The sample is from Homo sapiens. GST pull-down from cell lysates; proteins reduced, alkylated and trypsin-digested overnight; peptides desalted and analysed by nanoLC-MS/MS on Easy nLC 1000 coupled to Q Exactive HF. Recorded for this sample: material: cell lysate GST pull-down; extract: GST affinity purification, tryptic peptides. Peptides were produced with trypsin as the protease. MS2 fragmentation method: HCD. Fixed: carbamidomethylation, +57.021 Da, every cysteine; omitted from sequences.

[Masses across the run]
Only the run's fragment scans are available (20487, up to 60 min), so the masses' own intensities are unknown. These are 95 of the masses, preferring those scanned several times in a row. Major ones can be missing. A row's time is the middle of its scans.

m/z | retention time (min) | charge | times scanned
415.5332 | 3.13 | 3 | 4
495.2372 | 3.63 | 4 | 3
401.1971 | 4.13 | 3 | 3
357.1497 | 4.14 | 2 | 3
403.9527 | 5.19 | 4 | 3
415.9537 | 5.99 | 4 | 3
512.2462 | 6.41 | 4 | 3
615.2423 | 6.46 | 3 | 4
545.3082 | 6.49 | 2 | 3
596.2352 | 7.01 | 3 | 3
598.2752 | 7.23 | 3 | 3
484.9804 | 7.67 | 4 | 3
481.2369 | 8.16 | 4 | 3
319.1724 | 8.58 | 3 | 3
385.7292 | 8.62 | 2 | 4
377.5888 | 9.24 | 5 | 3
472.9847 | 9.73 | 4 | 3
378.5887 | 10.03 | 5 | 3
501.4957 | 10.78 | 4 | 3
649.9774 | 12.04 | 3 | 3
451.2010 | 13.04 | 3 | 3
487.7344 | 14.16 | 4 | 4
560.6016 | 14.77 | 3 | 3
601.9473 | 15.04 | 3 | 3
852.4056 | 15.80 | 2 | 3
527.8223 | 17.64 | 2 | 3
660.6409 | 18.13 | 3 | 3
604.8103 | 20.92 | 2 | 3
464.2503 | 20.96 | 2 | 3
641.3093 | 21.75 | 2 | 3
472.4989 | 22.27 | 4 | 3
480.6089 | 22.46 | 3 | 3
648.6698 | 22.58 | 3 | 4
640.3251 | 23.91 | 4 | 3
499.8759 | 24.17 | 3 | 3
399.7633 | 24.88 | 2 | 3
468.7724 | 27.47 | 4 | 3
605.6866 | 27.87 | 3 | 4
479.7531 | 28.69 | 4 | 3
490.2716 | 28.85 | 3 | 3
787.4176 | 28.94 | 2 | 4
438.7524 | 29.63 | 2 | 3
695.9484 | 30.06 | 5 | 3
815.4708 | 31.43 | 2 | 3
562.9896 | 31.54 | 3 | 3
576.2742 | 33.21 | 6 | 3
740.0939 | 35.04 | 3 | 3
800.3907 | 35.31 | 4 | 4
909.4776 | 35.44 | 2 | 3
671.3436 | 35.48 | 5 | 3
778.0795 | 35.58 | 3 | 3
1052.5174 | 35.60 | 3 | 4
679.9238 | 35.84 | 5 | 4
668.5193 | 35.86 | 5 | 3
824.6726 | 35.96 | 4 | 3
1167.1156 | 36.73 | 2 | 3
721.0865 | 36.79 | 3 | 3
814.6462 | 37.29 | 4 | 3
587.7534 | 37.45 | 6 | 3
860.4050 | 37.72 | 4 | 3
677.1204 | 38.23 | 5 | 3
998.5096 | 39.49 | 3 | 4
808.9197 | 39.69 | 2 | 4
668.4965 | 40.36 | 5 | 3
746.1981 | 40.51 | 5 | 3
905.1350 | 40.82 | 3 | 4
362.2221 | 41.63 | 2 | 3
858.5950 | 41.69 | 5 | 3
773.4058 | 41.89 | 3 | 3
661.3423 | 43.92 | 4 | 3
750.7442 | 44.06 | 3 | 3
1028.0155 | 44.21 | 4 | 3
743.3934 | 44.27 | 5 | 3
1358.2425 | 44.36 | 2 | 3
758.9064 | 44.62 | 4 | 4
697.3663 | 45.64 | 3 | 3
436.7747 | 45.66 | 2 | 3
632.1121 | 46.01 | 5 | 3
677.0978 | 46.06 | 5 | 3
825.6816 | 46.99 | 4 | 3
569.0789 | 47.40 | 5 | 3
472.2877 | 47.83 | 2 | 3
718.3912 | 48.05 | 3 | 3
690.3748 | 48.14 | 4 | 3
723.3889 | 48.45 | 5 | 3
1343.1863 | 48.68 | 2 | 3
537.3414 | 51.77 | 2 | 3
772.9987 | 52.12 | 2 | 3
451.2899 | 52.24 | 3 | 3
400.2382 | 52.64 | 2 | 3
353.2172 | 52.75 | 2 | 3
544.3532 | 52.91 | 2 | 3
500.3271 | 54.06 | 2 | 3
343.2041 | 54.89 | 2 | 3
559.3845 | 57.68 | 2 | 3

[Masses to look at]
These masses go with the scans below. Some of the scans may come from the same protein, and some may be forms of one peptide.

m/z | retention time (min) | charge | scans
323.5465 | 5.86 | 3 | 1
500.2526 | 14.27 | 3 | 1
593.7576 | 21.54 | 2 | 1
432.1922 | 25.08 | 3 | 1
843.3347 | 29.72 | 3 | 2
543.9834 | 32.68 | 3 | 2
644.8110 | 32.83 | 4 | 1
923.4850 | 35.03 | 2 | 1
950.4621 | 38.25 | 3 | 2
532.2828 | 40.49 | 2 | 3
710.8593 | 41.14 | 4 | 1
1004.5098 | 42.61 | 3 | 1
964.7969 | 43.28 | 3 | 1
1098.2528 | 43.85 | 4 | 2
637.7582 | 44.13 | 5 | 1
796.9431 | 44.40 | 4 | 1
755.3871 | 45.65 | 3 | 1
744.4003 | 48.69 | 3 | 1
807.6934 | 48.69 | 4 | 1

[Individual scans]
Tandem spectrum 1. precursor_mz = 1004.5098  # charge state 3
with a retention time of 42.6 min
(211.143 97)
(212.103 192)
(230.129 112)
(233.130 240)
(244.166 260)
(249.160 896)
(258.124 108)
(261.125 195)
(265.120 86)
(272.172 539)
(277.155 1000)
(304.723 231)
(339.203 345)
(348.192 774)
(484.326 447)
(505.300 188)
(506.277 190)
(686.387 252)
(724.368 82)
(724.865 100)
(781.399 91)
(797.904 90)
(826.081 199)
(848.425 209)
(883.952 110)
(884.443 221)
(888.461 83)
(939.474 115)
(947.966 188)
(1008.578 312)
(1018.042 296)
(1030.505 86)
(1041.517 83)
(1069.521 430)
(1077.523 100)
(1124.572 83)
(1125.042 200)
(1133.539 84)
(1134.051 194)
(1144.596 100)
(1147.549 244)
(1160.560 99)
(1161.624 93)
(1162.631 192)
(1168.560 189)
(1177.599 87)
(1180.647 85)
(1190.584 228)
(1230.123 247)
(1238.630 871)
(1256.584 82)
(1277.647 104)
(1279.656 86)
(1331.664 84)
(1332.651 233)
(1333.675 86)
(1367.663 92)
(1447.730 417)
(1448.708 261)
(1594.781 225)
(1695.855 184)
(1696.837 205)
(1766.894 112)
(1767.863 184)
Possible peptides: unknown

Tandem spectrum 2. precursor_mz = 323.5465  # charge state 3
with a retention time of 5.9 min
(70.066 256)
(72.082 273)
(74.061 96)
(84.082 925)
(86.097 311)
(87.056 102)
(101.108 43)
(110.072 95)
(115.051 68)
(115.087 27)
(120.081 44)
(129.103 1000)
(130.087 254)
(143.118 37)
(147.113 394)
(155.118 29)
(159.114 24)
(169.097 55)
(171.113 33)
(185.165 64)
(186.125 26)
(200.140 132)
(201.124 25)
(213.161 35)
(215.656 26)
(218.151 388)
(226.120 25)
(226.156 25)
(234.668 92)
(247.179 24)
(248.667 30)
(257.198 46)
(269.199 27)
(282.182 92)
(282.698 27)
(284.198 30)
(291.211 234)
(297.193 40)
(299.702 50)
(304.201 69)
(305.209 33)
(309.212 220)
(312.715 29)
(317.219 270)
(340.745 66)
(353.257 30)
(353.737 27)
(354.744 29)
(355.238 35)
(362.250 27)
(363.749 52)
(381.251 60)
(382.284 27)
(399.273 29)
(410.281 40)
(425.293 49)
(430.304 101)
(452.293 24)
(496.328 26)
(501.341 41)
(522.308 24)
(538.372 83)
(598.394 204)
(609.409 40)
Possible peptides:
- (carb)-AKKPALVAK 55%
- AK(carb)KPALVAK 30%
The doubt is over which residue is modified.
Protein: Elongation factor 1-beta (EEF1B2, P24534) (or a close relative)
Ions assigned under the best match:
- 70.066: immonium P
- 72.082: immonium V
- 74.061: y1 2+
- 84.082: immonium K-NH3
- 86.097: immonium L/I
- 87.056: a1
- 101.108: immonium K
- 115.051: b1
- 129.103: y1-H2O
- 130.087: y1-NH3
- 143.118: internal VA-CO
- 147.113: y1
- 159.114: y3 2+
- 169.097: internal PA
- 171.113: internal VA
- 185.165: internal LV-CO
- 186.125: b3 2+
- 200.140: y2-H2O
- 201.124: y2-NH3
- 213.161: internal LV
- 215.656: y4 2+
- 218.151: y2
- 226.120: b2-NH3
- 226.156: internal KP
- 257.198: internal KK
- 282.182: internal PAL
- 284.198: internal ALV
- 297.193: internal KPA
- 299.702: y6 2+
- 317.219: y3
- 355.238: y7-NH3 2+
- 363.749: y7 2+
- 381.251: internal PALV
- 410.281: internal KPAL
- 430.304: y4
- 501.341: y5
- 522.308: b5-NH3
- 598.394: y6

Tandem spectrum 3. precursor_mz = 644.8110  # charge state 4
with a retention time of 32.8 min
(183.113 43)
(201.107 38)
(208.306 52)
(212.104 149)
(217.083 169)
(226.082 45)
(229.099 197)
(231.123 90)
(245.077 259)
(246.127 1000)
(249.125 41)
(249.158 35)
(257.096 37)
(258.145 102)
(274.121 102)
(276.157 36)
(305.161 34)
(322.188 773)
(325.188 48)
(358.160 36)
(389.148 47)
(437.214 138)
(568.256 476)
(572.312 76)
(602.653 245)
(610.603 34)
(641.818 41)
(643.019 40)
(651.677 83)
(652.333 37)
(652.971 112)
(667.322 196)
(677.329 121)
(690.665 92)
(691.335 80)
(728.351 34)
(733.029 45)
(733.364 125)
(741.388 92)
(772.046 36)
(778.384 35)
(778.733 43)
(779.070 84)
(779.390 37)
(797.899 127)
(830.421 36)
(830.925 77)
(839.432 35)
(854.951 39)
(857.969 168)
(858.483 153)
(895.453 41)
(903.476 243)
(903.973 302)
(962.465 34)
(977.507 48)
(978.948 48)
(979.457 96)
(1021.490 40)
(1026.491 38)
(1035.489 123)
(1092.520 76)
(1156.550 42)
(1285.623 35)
Possible peptides: no reliable match

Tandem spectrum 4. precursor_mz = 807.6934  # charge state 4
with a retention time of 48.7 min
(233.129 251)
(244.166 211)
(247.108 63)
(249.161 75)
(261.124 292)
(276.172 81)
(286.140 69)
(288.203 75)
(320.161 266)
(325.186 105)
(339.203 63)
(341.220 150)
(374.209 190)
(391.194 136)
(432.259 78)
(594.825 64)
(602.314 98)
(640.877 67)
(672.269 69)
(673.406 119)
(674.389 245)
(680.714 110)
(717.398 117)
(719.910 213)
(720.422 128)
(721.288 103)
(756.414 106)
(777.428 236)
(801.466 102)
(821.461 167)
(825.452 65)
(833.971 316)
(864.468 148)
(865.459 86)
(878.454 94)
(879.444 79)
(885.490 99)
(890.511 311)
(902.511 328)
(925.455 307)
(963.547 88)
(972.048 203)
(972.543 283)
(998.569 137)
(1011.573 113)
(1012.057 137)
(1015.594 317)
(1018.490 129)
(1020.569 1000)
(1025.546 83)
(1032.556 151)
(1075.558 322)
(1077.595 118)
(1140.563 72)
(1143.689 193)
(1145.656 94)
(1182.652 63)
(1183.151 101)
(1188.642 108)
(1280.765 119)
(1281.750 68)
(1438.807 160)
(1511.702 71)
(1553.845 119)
Possible peptides:
- (carb)-FKLGLDFPNLPYLIDGTHKITQSNAILR 25%
- FK(carb)LGLDFPNLPYLIDGTHKITQSNAILR 10%
The doubt is over which residue is modified.
Protein: Glutathione S-transferase Mu 2 (GSTM2, P28161), if the peptide is right
Ions assigned under the best match:
- 233.129: internal PY-CO
- 261.124: internal PY
- 286.140: internal GLD
- 288.203: y2
- 325.186: internal PNL
- 374.209: internal LPY
- 432.259: b3
- 594.825: b10 2+
- 640.877: y11 2+
- 673.406: y6
- 680.714: y18 3+
- 717.398: b6
- 719.910: y13 2+
- 756.414: y20 3+
- 777.428: y14 2+
- 801.466: y7
- 825.452: y15-NH3 2+
- 833.971: y15 2+
- 864.468: b7
- 885.490: y8-NH3
- 890.511: y16 2+
- 902.511: y8
- 972.048: y17 2+
- 972.543: y17 2+ M+1
- 998.569: y9-NH3
- 1011.573: y18-H2O 2+
- 1012.057: y18-NH3 2+
- 1015.594: y9
- 1020.569: y18 2+
- 1075.558: b9
- 1143.689: y10
- 1182.652: y21 2+
- 1183.151: y21 2+ M+1
- 1188.642: b10
- 1280.765: y11
- 1438.807: y13
- 1553.845: y14

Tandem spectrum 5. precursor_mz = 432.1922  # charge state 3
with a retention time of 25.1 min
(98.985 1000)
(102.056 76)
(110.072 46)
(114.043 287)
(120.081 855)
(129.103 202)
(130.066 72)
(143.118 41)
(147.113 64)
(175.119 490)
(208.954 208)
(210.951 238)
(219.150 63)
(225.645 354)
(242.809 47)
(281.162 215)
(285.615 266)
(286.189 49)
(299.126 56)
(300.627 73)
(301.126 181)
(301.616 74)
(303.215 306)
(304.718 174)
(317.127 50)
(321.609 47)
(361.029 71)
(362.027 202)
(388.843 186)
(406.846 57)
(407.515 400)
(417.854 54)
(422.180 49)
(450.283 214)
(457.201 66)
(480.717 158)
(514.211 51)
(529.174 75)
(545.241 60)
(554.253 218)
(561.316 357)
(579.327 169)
Possible peptides: no confident match

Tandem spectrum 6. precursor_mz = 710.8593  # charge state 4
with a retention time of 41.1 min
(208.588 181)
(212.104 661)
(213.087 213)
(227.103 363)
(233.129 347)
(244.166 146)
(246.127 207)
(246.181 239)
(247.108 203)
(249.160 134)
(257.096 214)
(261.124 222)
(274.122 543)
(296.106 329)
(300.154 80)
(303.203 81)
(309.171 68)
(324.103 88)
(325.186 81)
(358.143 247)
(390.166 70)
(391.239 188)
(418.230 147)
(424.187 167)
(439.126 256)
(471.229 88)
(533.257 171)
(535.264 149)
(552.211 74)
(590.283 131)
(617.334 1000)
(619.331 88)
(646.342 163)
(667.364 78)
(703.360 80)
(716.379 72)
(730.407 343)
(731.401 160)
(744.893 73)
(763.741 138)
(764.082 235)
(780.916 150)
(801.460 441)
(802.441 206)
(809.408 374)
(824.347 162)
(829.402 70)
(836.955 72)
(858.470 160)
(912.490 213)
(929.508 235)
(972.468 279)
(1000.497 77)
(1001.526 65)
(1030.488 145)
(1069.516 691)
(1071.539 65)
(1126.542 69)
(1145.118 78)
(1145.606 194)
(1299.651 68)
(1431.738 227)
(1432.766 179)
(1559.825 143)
Possible peptides:
- LCYDPDFEKLKPEYLQALPEMLK 99%
Protein: Glutathione S-transferase Mu 2 (GSTM2, P28161)
Ions assigned:
- 246.127: a2
- 274.122: b2
- 309.171: y5 2+
- 358.143: internal PEM
- 390.166: internal PEY
- 391.239: y3
- 439.126: internal CYD
- 471.229: internal LPEM
- 552.211: b4
- 617.334: y5
- 716.379: y12 2+
- 730.407: y6
- 731.401: y18 3+
- 763.741: y19 3+
- 764.082: y19 3+ M+1
- 801.460: y7
- 836.955: y14 2+
- 912.490: y8-NH3
- 929.508: y8
- 1145.118: y19 2+
- 1431.738: y12
- 1559.825: y13

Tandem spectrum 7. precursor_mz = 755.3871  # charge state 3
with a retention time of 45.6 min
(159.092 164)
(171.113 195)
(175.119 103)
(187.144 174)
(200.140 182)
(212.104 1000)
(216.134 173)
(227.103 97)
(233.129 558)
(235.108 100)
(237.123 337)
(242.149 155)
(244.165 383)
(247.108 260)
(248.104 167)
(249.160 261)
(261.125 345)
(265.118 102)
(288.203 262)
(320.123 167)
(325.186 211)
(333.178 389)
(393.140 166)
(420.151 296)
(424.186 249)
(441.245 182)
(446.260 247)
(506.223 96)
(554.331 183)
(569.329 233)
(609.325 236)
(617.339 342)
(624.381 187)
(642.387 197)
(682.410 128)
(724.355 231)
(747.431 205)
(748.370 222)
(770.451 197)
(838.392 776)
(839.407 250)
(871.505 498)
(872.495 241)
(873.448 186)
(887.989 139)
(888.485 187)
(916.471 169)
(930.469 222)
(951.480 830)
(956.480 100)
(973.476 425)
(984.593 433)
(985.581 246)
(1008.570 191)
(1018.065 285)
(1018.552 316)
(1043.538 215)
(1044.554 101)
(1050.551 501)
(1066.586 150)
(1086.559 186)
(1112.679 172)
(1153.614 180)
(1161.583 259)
Possible peptides:
- (carb)-GFGDLKSPAGLQVLNDYLADK 85%
Protein: Elongation factor 1-beta (EEF1B2, P24534)
Ions assigned:
- 242.149: internal AGL
- 248.104: b2
- 320.123: internal FGD
- 333.178: y3
- 393.140: internal NDY
- 420.151: b4
- 446.260: y4
- 506.223: internal LNDY
- 609.325: y5
- 724.355: y6
- 748.370: b7
- 838.392: y7
- 951.480: y8
- 973.476: b10
- 1050.551: y9
- 1086.559: b11
- 1161.583: y10-NH3

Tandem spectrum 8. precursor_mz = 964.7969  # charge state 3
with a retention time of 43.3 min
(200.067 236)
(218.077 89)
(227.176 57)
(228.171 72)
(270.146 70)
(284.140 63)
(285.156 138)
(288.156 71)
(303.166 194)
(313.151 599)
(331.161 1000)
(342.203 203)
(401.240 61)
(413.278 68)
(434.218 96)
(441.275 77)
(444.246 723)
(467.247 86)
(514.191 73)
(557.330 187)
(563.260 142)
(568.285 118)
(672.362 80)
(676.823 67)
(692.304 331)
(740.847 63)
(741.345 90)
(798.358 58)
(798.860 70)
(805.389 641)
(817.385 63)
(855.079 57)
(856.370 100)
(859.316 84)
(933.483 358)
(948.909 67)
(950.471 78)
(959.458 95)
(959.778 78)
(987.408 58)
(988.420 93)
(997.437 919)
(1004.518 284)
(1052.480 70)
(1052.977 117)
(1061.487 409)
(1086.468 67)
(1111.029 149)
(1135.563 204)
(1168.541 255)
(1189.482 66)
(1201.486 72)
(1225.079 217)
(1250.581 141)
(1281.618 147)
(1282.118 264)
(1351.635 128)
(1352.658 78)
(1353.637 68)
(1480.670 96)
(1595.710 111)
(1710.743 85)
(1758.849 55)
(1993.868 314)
Possible peptides:
- (carb)-SSILLDVKPWDDETDMAKLEECVR 90%
Protein: Elongation factor 1-beta (EEF1B2, P24534)
Ions assigned:
- 200.067: b2-H2O
- 218.077: b2
- 227.176: internal IL
- 228.171: internal VK
- 284.140: internal PW
- 303.166: a3
- 313.151: b3-H2O
- 331.161: b3
- 342.203: internal LLD
- 434.218: y3
- 444.246: b4
- 467.247: y7 2+
- 514.191: internal PWDD
- 557.330: b5
- 563.260: y4
- 568.285: y9 2+
- 672.362: b6
- 692.304: y5
- 740.847: y12 2+
- 741.345: y12 2+ M+1
- 798.358: y13 2+
- 798.860: y13 2+ M+1
- 805.389: y6
- 933.483: y7
- 948.909: y15 2+
- 988.420: y16-H2O 2+
- 997.437: y16 2+
- 1004.518: y8
- 1052.480: y17-H2O 2+
- 1052.977: y17-NH3 2+
- 1061.487: y17 2+
- 1111.029: y18 2+
- 1135.563: y9
- 1168.541: y19 2+
- 1225.079: y20 2+
- 1250.581: y10
- 1281.618: y21 2+
- 1282.118: y21 2+ M+1
- 1351.635: y11
- 1480.670: y12
- 1595.710: y13
- 1710.743: y14
- 1993.868: y16

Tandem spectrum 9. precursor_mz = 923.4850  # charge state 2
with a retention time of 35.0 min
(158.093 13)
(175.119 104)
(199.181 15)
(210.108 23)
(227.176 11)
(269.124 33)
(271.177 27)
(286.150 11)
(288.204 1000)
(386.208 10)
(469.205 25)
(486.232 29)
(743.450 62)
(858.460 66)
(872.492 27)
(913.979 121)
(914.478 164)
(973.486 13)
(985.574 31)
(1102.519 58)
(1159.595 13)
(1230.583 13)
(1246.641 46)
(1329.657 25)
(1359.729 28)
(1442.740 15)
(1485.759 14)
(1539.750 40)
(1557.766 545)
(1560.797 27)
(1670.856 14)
Possible peptides: unassigned

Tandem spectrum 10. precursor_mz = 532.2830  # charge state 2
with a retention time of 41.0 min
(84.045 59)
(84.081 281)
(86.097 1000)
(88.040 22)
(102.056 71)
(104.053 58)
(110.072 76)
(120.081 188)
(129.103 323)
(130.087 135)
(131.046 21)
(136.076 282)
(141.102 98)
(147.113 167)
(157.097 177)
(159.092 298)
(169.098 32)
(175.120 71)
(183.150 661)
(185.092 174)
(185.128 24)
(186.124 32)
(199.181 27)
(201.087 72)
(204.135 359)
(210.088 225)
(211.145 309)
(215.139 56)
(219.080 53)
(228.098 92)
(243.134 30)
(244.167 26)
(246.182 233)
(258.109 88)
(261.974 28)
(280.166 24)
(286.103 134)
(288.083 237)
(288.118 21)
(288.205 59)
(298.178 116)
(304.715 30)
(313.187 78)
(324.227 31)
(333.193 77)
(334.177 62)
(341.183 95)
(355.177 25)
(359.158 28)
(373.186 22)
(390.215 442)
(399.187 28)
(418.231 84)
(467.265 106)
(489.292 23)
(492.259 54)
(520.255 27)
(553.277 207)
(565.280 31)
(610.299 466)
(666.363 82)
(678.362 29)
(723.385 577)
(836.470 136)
Possible peptides:
- (carb)-SPLYGLQSR 90%
Protein: Transient receptor potential cation channel subfamily M member 5 (TRPM5, Q9NZQ8)
Ions assigned:
- 84.045: immonium Q-NH3
- 86.097: immonium L/I
- 131.046: b1
- 136.076: immonium Y
- 175.120: y1
- 210.088: b2-H2O
- 228.098: b2
- 313.187: a3
- 334.177: internal LYG
- 341.183: b3
- 373.186: y3-NH3
- 390.215: y3
- 467.265: y8 2+
- 723.385: y6
- 836.470: y7

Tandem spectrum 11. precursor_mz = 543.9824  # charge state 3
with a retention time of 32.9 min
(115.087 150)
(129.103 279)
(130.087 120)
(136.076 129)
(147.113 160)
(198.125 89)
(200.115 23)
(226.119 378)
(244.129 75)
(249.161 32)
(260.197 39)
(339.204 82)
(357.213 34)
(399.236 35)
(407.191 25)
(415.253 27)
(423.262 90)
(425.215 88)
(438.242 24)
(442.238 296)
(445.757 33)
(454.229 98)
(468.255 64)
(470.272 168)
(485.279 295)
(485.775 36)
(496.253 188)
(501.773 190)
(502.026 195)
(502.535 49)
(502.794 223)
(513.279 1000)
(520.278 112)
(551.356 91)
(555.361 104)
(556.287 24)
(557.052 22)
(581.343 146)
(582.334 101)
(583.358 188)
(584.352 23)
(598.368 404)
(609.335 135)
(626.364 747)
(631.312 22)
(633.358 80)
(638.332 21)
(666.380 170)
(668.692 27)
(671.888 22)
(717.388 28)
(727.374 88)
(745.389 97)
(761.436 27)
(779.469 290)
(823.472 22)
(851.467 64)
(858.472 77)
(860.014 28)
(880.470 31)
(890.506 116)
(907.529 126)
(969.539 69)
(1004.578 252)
Possible peptides: unknown

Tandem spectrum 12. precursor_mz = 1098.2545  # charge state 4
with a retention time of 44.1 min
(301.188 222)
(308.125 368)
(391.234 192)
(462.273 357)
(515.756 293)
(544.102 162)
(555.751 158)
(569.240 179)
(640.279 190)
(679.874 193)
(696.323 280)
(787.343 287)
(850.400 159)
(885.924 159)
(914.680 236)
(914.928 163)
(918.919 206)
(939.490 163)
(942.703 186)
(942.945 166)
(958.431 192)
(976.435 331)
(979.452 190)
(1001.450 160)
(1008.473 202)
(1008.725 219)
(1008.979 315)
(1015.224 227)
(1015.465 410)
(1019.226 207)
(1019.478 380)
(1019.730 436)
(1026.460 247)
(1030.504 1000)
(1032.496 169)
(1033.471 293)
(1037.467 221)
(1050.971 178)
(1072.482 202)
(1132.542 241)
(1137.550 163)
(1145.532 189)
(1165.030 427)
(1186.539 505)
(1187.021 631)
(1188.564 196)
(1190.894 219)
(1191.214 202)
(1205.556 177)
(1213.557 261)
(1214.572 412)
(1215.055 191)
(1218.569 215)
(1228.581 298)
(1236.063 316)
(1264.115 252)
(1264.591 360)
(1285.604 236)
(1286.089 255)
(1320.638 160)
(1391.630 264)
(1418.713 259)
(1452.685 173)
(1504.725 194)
Possible peptides: unknown

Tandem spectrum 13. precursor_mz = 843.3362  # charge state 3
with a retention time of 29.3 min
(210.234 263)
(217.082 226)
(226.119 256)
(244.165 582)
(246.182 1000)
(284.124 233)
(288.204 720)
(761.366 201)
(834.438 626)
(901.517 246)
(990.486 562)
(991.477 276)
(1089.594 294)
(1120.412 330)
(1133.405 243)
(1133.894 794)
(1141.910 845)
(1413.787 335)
Possible peptides: not identified

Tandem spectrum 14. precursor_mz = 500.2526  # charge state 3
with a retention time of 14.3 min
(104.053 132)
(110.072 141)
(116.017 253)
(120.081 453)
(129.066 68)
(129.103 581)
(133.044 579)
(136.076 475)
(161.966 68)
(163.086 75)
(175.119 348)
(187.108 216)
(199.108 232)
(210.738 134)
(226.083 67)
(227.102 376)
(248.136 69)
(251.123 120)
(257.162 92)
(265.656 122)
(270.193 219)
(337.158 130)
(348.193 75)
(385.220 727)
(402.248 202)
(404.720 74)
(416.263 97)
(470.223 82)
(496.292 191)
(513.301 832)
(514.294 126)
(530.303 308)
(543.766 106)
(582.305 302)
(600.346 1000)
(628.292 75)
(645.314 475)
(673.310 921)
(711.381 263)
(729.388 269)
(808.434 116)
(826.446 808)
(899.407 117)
Possible peptides:
- RLDQCPESPLQR 99%
Protein: Keratinocyte proline-rich protein (KPRP, Q5T749) (or a close relative), a common contaminant
Ions assigned:
- 133.044: immonium C(cam)
- 175.119: y1
- 199.108: internal PE-CO
- 227.102: internal PE
- 248.136: b4-H2O 2+
- 257.162: y4 2+
- 270.193: b2
- 337.158: b5 2+
- 385.220: b3
- 404.720: y7-H2O 2+
- 416.263: y3
- 496.292: y4-NH3
- 600.346: y5
- 645.314: a5
- 673.310: b5
- 711.381: y6-H2O
- 729.388: y6
- 808.434: y7-H2O
- 826.446: y7
- 899.407: b7

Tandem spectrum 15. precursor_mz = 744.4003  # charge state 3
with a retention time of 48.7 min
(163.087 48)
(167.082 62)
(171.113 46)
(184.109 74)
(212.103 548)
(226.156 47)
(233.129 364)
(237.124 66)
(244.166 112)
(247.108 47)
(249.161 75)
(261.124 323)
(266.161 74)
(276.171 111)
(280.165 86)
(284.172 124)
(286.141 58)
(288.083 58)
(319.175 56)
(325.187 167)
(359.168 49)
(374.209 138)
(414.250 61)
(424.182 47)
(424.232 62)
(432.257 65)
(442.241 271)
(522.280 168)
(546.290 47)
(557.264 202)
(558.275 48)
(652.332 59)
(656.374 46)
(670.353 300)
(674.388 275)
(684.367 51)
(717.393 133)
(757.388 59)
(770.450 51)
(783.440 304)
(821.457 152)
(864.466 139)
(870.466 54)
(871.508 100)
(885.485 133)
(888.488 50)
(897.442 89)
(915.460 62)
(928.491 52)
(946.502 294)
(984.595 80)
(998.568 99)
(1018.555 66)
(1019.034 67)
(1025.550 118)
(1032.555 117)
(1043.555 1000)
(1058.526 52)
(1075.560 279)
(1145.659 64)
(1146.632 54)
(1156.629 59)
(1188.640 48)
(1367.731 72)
Possible peptides:
- (carb)-FKLGLDFPNLPYLIDGTHK 85%
Protein: Glutathione S-transferase Mu 2 (GSTM2, P28161)
Ions assigned:
- 163.087: a1
- 171.113: internal LG
- 184.109: y3-H2O 2+
- 212.103: internal PN
- 233.129: internal PY-CO
- 261.124: internal PY
- 266.161: y2-H2O
- 284.172: y2
- 286.141: internal GLD
- 319.175: b2
- 325.187: internal PNL
- 374.209: internal LPY
- 414.250: b3-H2O
- 424.232: y4-H2O
- 432.257: b3
- 442.241: y4
- 522.280: y9 2+
- 557.264: y5
- 652.332: y6-H2O
- 670.353: y6
- 684.367: y12 2+
- 717.393: b6
- 783.440: y7
- 864.466: b7
- 928.491: y8-H2O
- 946.502: y8
- 1025.550: y9-H2O
- 1043.555: y9
- 1058.526: b9-NH3
- 1075.560: b9
- 1156.629: y10
- 1188.640: b10
- 1367.731: y12

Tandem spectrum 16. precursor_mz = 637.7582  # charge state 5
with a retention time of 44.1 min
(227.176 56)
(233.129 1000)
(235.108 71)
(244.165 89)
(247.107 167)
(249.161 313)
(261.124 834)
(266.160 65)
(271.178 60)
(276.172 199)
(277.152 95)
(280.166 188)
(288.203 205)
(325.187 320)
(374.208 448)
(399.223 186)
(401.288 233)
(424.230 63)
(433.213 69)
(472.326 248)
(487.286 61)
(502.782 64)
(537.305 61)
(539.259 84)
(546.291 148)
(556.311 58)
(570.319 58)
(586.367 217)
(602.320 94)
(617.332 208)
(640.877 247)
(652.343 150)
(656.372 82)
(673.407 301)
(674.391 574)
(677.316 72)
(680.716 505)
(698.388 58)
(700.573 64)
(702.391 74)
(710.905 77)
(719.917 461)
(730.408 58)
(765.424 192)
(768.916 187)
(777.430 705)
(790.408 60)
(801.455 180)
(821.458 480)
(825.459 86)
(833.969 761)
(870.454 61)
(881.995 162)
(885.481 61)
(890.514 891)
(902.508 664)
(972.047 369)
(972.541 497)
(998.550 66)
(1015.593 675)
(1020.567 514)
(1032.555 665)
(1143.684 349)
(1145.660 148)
Possible peptides:
- FKLGLDFPNLPYLIDGTHKITQSNAILR 99%
Protein: Glutathione S-transferase Mu 2 (GSTM2, P28161)
Ions assigned:
- 227.176: internal LI
- 233.129: internal PY-CO
- 261.124: internal PY
- 266.160: internal HK
- 271.178: y2-NH3
- 276.172: b2
- 288.203: y2
- 325.187: internal PNL
- 374.208: internal LPY
- 399.223: internal LGLD
- 401.288: y3
- 424.230: internal GTHK
- 433.213: internal GLDF
- 472.326: y4
- 556.311: y15 3+
- 586.367: y5
- 602.320: internal PYLID
- 640.877: y11 2+
- 656.372: b6-H2O
- 673.407: y6
- 674.391: b6
- 680.716: y18 3+
- 698.388: internal PNLPYL
- 710.905: y13-H2O 2+
- 719.917: y13 2+
- 768.916: y14-NH3 2+
- 777.430: y14 2+
- 801.455: y7
- 821.458: b7
- 825.459: y15-NH3 2+
- 833.969: y15 2+
- 881.995: y16-NH3 2+
- 885.481: y8-NH3
- 890.514: y16 2+
- 902.508: y8
- 972.047: y17 2+
- 972.541: y17 2+ M+1
- 1015.593: y9
- 1020.567: y18 2+
- 1032.555: b9
- 1143.684: y10

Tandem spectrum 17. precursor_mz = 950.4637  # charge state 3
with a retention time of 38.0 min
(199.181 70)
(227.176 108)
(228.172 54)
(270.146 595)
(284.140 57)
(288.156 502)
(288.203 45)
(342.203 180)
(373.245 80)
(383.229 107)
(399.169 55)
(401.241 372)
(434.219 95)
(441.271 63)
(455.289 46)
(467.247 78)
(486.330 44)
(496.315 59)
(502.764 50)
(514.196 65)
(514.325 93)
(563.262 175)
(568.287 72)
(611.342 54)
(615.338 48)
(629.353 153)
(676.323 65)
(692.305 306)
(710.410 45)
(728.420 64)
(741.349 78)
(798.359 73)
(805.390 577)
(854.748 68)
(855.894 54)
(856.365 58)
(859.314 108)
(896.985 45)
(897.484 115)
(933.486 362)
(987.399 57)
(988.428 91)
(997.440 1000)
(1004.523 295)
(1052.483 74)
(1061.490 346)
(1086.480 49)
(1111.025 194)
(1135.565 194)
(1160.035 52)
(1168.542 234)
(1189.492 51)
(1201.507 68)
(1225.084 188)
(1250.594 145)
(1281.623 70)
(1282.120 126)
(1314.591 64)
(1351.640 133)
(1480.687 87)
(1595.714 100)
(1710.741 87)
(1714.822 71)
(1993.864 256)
Relative to scan 8, the neutral mass is about 43.00 Da lighter. The peaks in common include scan 8's y14, y16, y16 2+, y17 2+, y18 2+, y19 2+, y20 2+ and y21 2+. Shifted by that mass: scan 8's b3 to 288.156, b4 to 401.241, b5 to 514.325, b6 to 629.353.
Possible peptides:
- SSILLDVKPWDDETDMAKLEECVR 99%
Protein: Elongation factor 1-beta (EEF1B2, P24534)
Ions assigned:
- 199.181: internal IL-CO
- 227.176: internal IL
- 228.172: internal VK
- 270.146: b3-H2O
- 284.140: internal PW
- 288.156: b3
- 342.203: internal LLD
- 373.245: a4
- 383.229: b4-H2O
- 399.169: internal PWD
- 401.241: b4
- 434.219: y3
- 441.271: internal LLDV
- 455.289: internal ILLD
- 467.247: y7 2+
- 486.330: a5
- 496.315: b5-H2O
- 502.764: y8 2+
- 514.196: internal PWDD
- 514.325: b5
- 563.262: y4
- 568.287: y9 2+
- 611.342: b6-H2O
- 629.353: b6
- 676.323: y11 2+
- 692.305: y5
- 710.410: b7-H2O
- 728.420: b7
- 798.359: y13 2+
- 805.390: y6
- 854.748: y21 3+
- 933.486: y7
- 988.428: y16-H2O 2+
- 997.440: y16 2+
- 1004.523: y8
- 1052.483: y17-H2O 2+
- 1061.490: y17 2+
- 1111.025: y18 2+
- 1135.565: y9
- 1168.542: y19 2+
- 1225.084: y20 2+
- 1250.594: y10
- 1281.623: y21 2+
- 1282.120: y21 2+ M+1
- 1351.640: y11
- 1480.687: y12
- 1595.714: y13
- 1710.741: y14
- 1714.822: b15
- 1993.864: y16

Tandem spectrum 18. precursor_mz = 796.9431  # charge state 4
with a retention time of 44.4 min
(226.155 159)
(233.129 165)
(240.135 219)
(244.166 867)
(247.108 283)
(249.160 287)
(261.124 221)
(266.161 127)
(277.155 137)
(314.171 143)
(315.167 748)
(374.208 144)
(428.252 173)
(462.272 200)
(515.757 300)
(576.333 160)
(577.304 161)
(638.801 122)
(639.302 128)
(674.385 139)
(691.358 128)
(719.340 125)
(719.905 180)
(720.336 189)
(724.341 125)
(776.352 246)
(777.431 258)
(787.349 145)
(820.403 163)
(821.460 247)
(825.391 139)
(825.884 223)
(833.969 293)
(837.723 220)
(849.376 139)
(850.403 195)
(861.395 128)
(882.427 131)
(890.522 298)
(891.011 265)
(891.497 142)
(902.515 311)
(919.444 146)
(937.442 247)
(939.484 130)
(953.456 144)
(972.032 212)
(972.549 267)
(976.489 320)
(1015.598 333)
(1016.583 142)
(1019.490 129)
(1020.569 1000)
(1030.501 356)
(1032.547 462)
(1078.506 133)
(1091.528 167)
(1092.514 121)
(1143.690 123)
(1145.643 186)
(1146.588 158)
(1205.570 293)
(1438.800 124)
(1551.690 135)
The same neutral mass as scan 16, in a different charge state and at about the same time. Recurring here: that scan's y9, y10, y13 2+, y14 2+, y15 2+, y16 2+, y17 2+ and y18 2+.
Possible peptides:
- FKLGLDFPNLPYLIDGTHKITQSNAILR 90%
Protein: Glutathione S-transferase Mu 2 (GSTM2, P28161)
Ions assigned:
- 374.208: internal LPY
- 674.385: b6
- 719.905: y13 2+
- 777.431: y14 2+
- 821.460: b7
- 833.969: y15 2+
- 890.522: y16 2+
- 902.515: y8
- 972.032: y17 2+
- 1015.598: y9
- 1020.569: y18 2+
- 1032.547: b9
- 1143.690: y10
- 1145.643: b10
- 1438.800: y13

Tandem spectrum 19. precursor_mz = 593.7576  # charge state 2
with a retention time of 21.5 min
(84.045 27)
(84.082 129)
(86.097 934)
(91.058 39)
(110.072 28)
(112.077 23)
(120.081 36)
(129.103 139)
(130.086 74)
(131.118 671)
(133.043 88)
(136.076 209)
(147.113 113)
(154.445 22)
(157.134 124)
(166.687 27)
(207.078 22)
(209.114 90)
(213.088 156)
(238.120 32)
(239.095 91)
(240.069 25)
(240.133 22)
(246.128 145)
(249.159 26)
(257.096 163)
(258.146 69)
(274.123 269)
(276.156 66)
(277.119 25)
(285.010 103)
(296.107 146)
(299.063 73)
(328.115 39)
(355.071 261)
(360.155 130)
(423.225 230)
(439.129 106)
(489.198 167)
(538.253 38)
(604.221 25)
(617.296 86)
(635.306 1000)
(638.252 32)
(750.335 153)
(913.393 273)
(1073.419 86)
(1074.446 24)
Possible peptides:
- LCYDPDFEK 99%
Protein: Glutathione S-transferase Mu 2 (GSTM2, P28161) (or a close relative)
Ions assigned:
- 84.045: immonium E-H2O
- 84.082: immonium K-NH3
- 86.097: immonium L/I
- 120.081: immonium F
- 129.103: y1-H2O
- 130.086: y1-NH3
- 133.043: immonium C(cam)
- 136.076: immonium Y
- 147.113: y1
- 213.088: internal DP
- 246.128: a2
- 258.146: y2-H2O
- 274.123: b2
- 276.156: y2
- 277.119: internal FE
- 328.115: internal DPD
- 360.155: internal PDF
- 423.225: y3
- 439.129: internal CYD
- 489.198: internal PDFE
- 538.253: y4
- 617.296: y5-H2O
- 635.306: y5
- 750.335: y6
- 913.393: y7
- 1073.419: y8

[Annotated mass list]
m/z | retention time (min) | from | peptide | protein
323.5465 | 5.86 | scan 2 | (carb)-AKKPALVAK (site uncertain) | EEF1B2 (or a close relative)
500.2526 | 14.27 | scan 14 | RLDQCPESPLQR | KPRP (or a close relative), a contaminant
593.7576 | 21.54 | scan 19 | LCYDPDFEK | GSTM2 (or a close relative)
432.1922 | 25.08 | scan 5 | not assigned | -
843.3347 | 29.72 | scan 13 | not assigned | -
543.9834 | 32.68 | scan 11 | not assigned | -
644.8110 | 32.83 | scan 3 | not assigned | -
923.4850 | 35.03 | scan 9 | not assigned | -
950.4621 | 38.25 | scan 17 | SSILLDVKPWDDETDMAKLEECVR | EEF1B2
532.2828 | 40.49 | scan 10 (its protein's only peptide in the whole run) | (carb)-SPLYGLQSR | TRPM5 (rests on one peptide)
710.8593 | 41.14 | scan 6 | LCYDPDFEKLKPEYLQALPEMLK | GSTM2
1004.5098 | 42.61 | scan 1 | not assigned | -
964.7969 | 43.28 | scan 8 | (carb)-SSILLDVKPWDDETDMAKLEECVR | EEF1B2
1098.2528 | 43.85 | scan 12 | not assigned | -
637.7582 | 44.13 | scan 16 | FKLGLDFPNLPYLIDGTHKITQSNAILR | GSTM2
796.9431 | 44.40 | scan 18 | FKLGLDFPNLPYLIDGTHKITQSNAILR | GSTM2
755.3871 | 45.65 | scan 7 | (carb)-GFGDLKSPAGLQVLNDYLADK | EEF1B2
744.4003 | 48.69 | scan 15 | (carb)-FKLGLDFPNLPYLIDGTHK | GSTM2
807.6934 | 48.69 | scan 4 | (carb)-FKLGLDFPNLPYLIDGTHKITQSNAILR (only a guess) | GSTM2, if the peptide is right

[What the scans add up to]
- Scans 2, 7, 8 and 17: 3 peptides of Elongation factor 1-beta (EEF1B2, P24534). These scans cover residues 2-22 and 131-163 of its 225 residues. 1 of the peptides could also come from a close relative.
- Scans 6, 15, 16, 18 and 19: 4 peptides of Glutathione S-transferase Mu 2 (GSTM2, P28161). These scans cover residues 51-78 and 114-136 of its 218 residues. 1 of the peptides could also come from a close relative. Scan 4 may belong here too.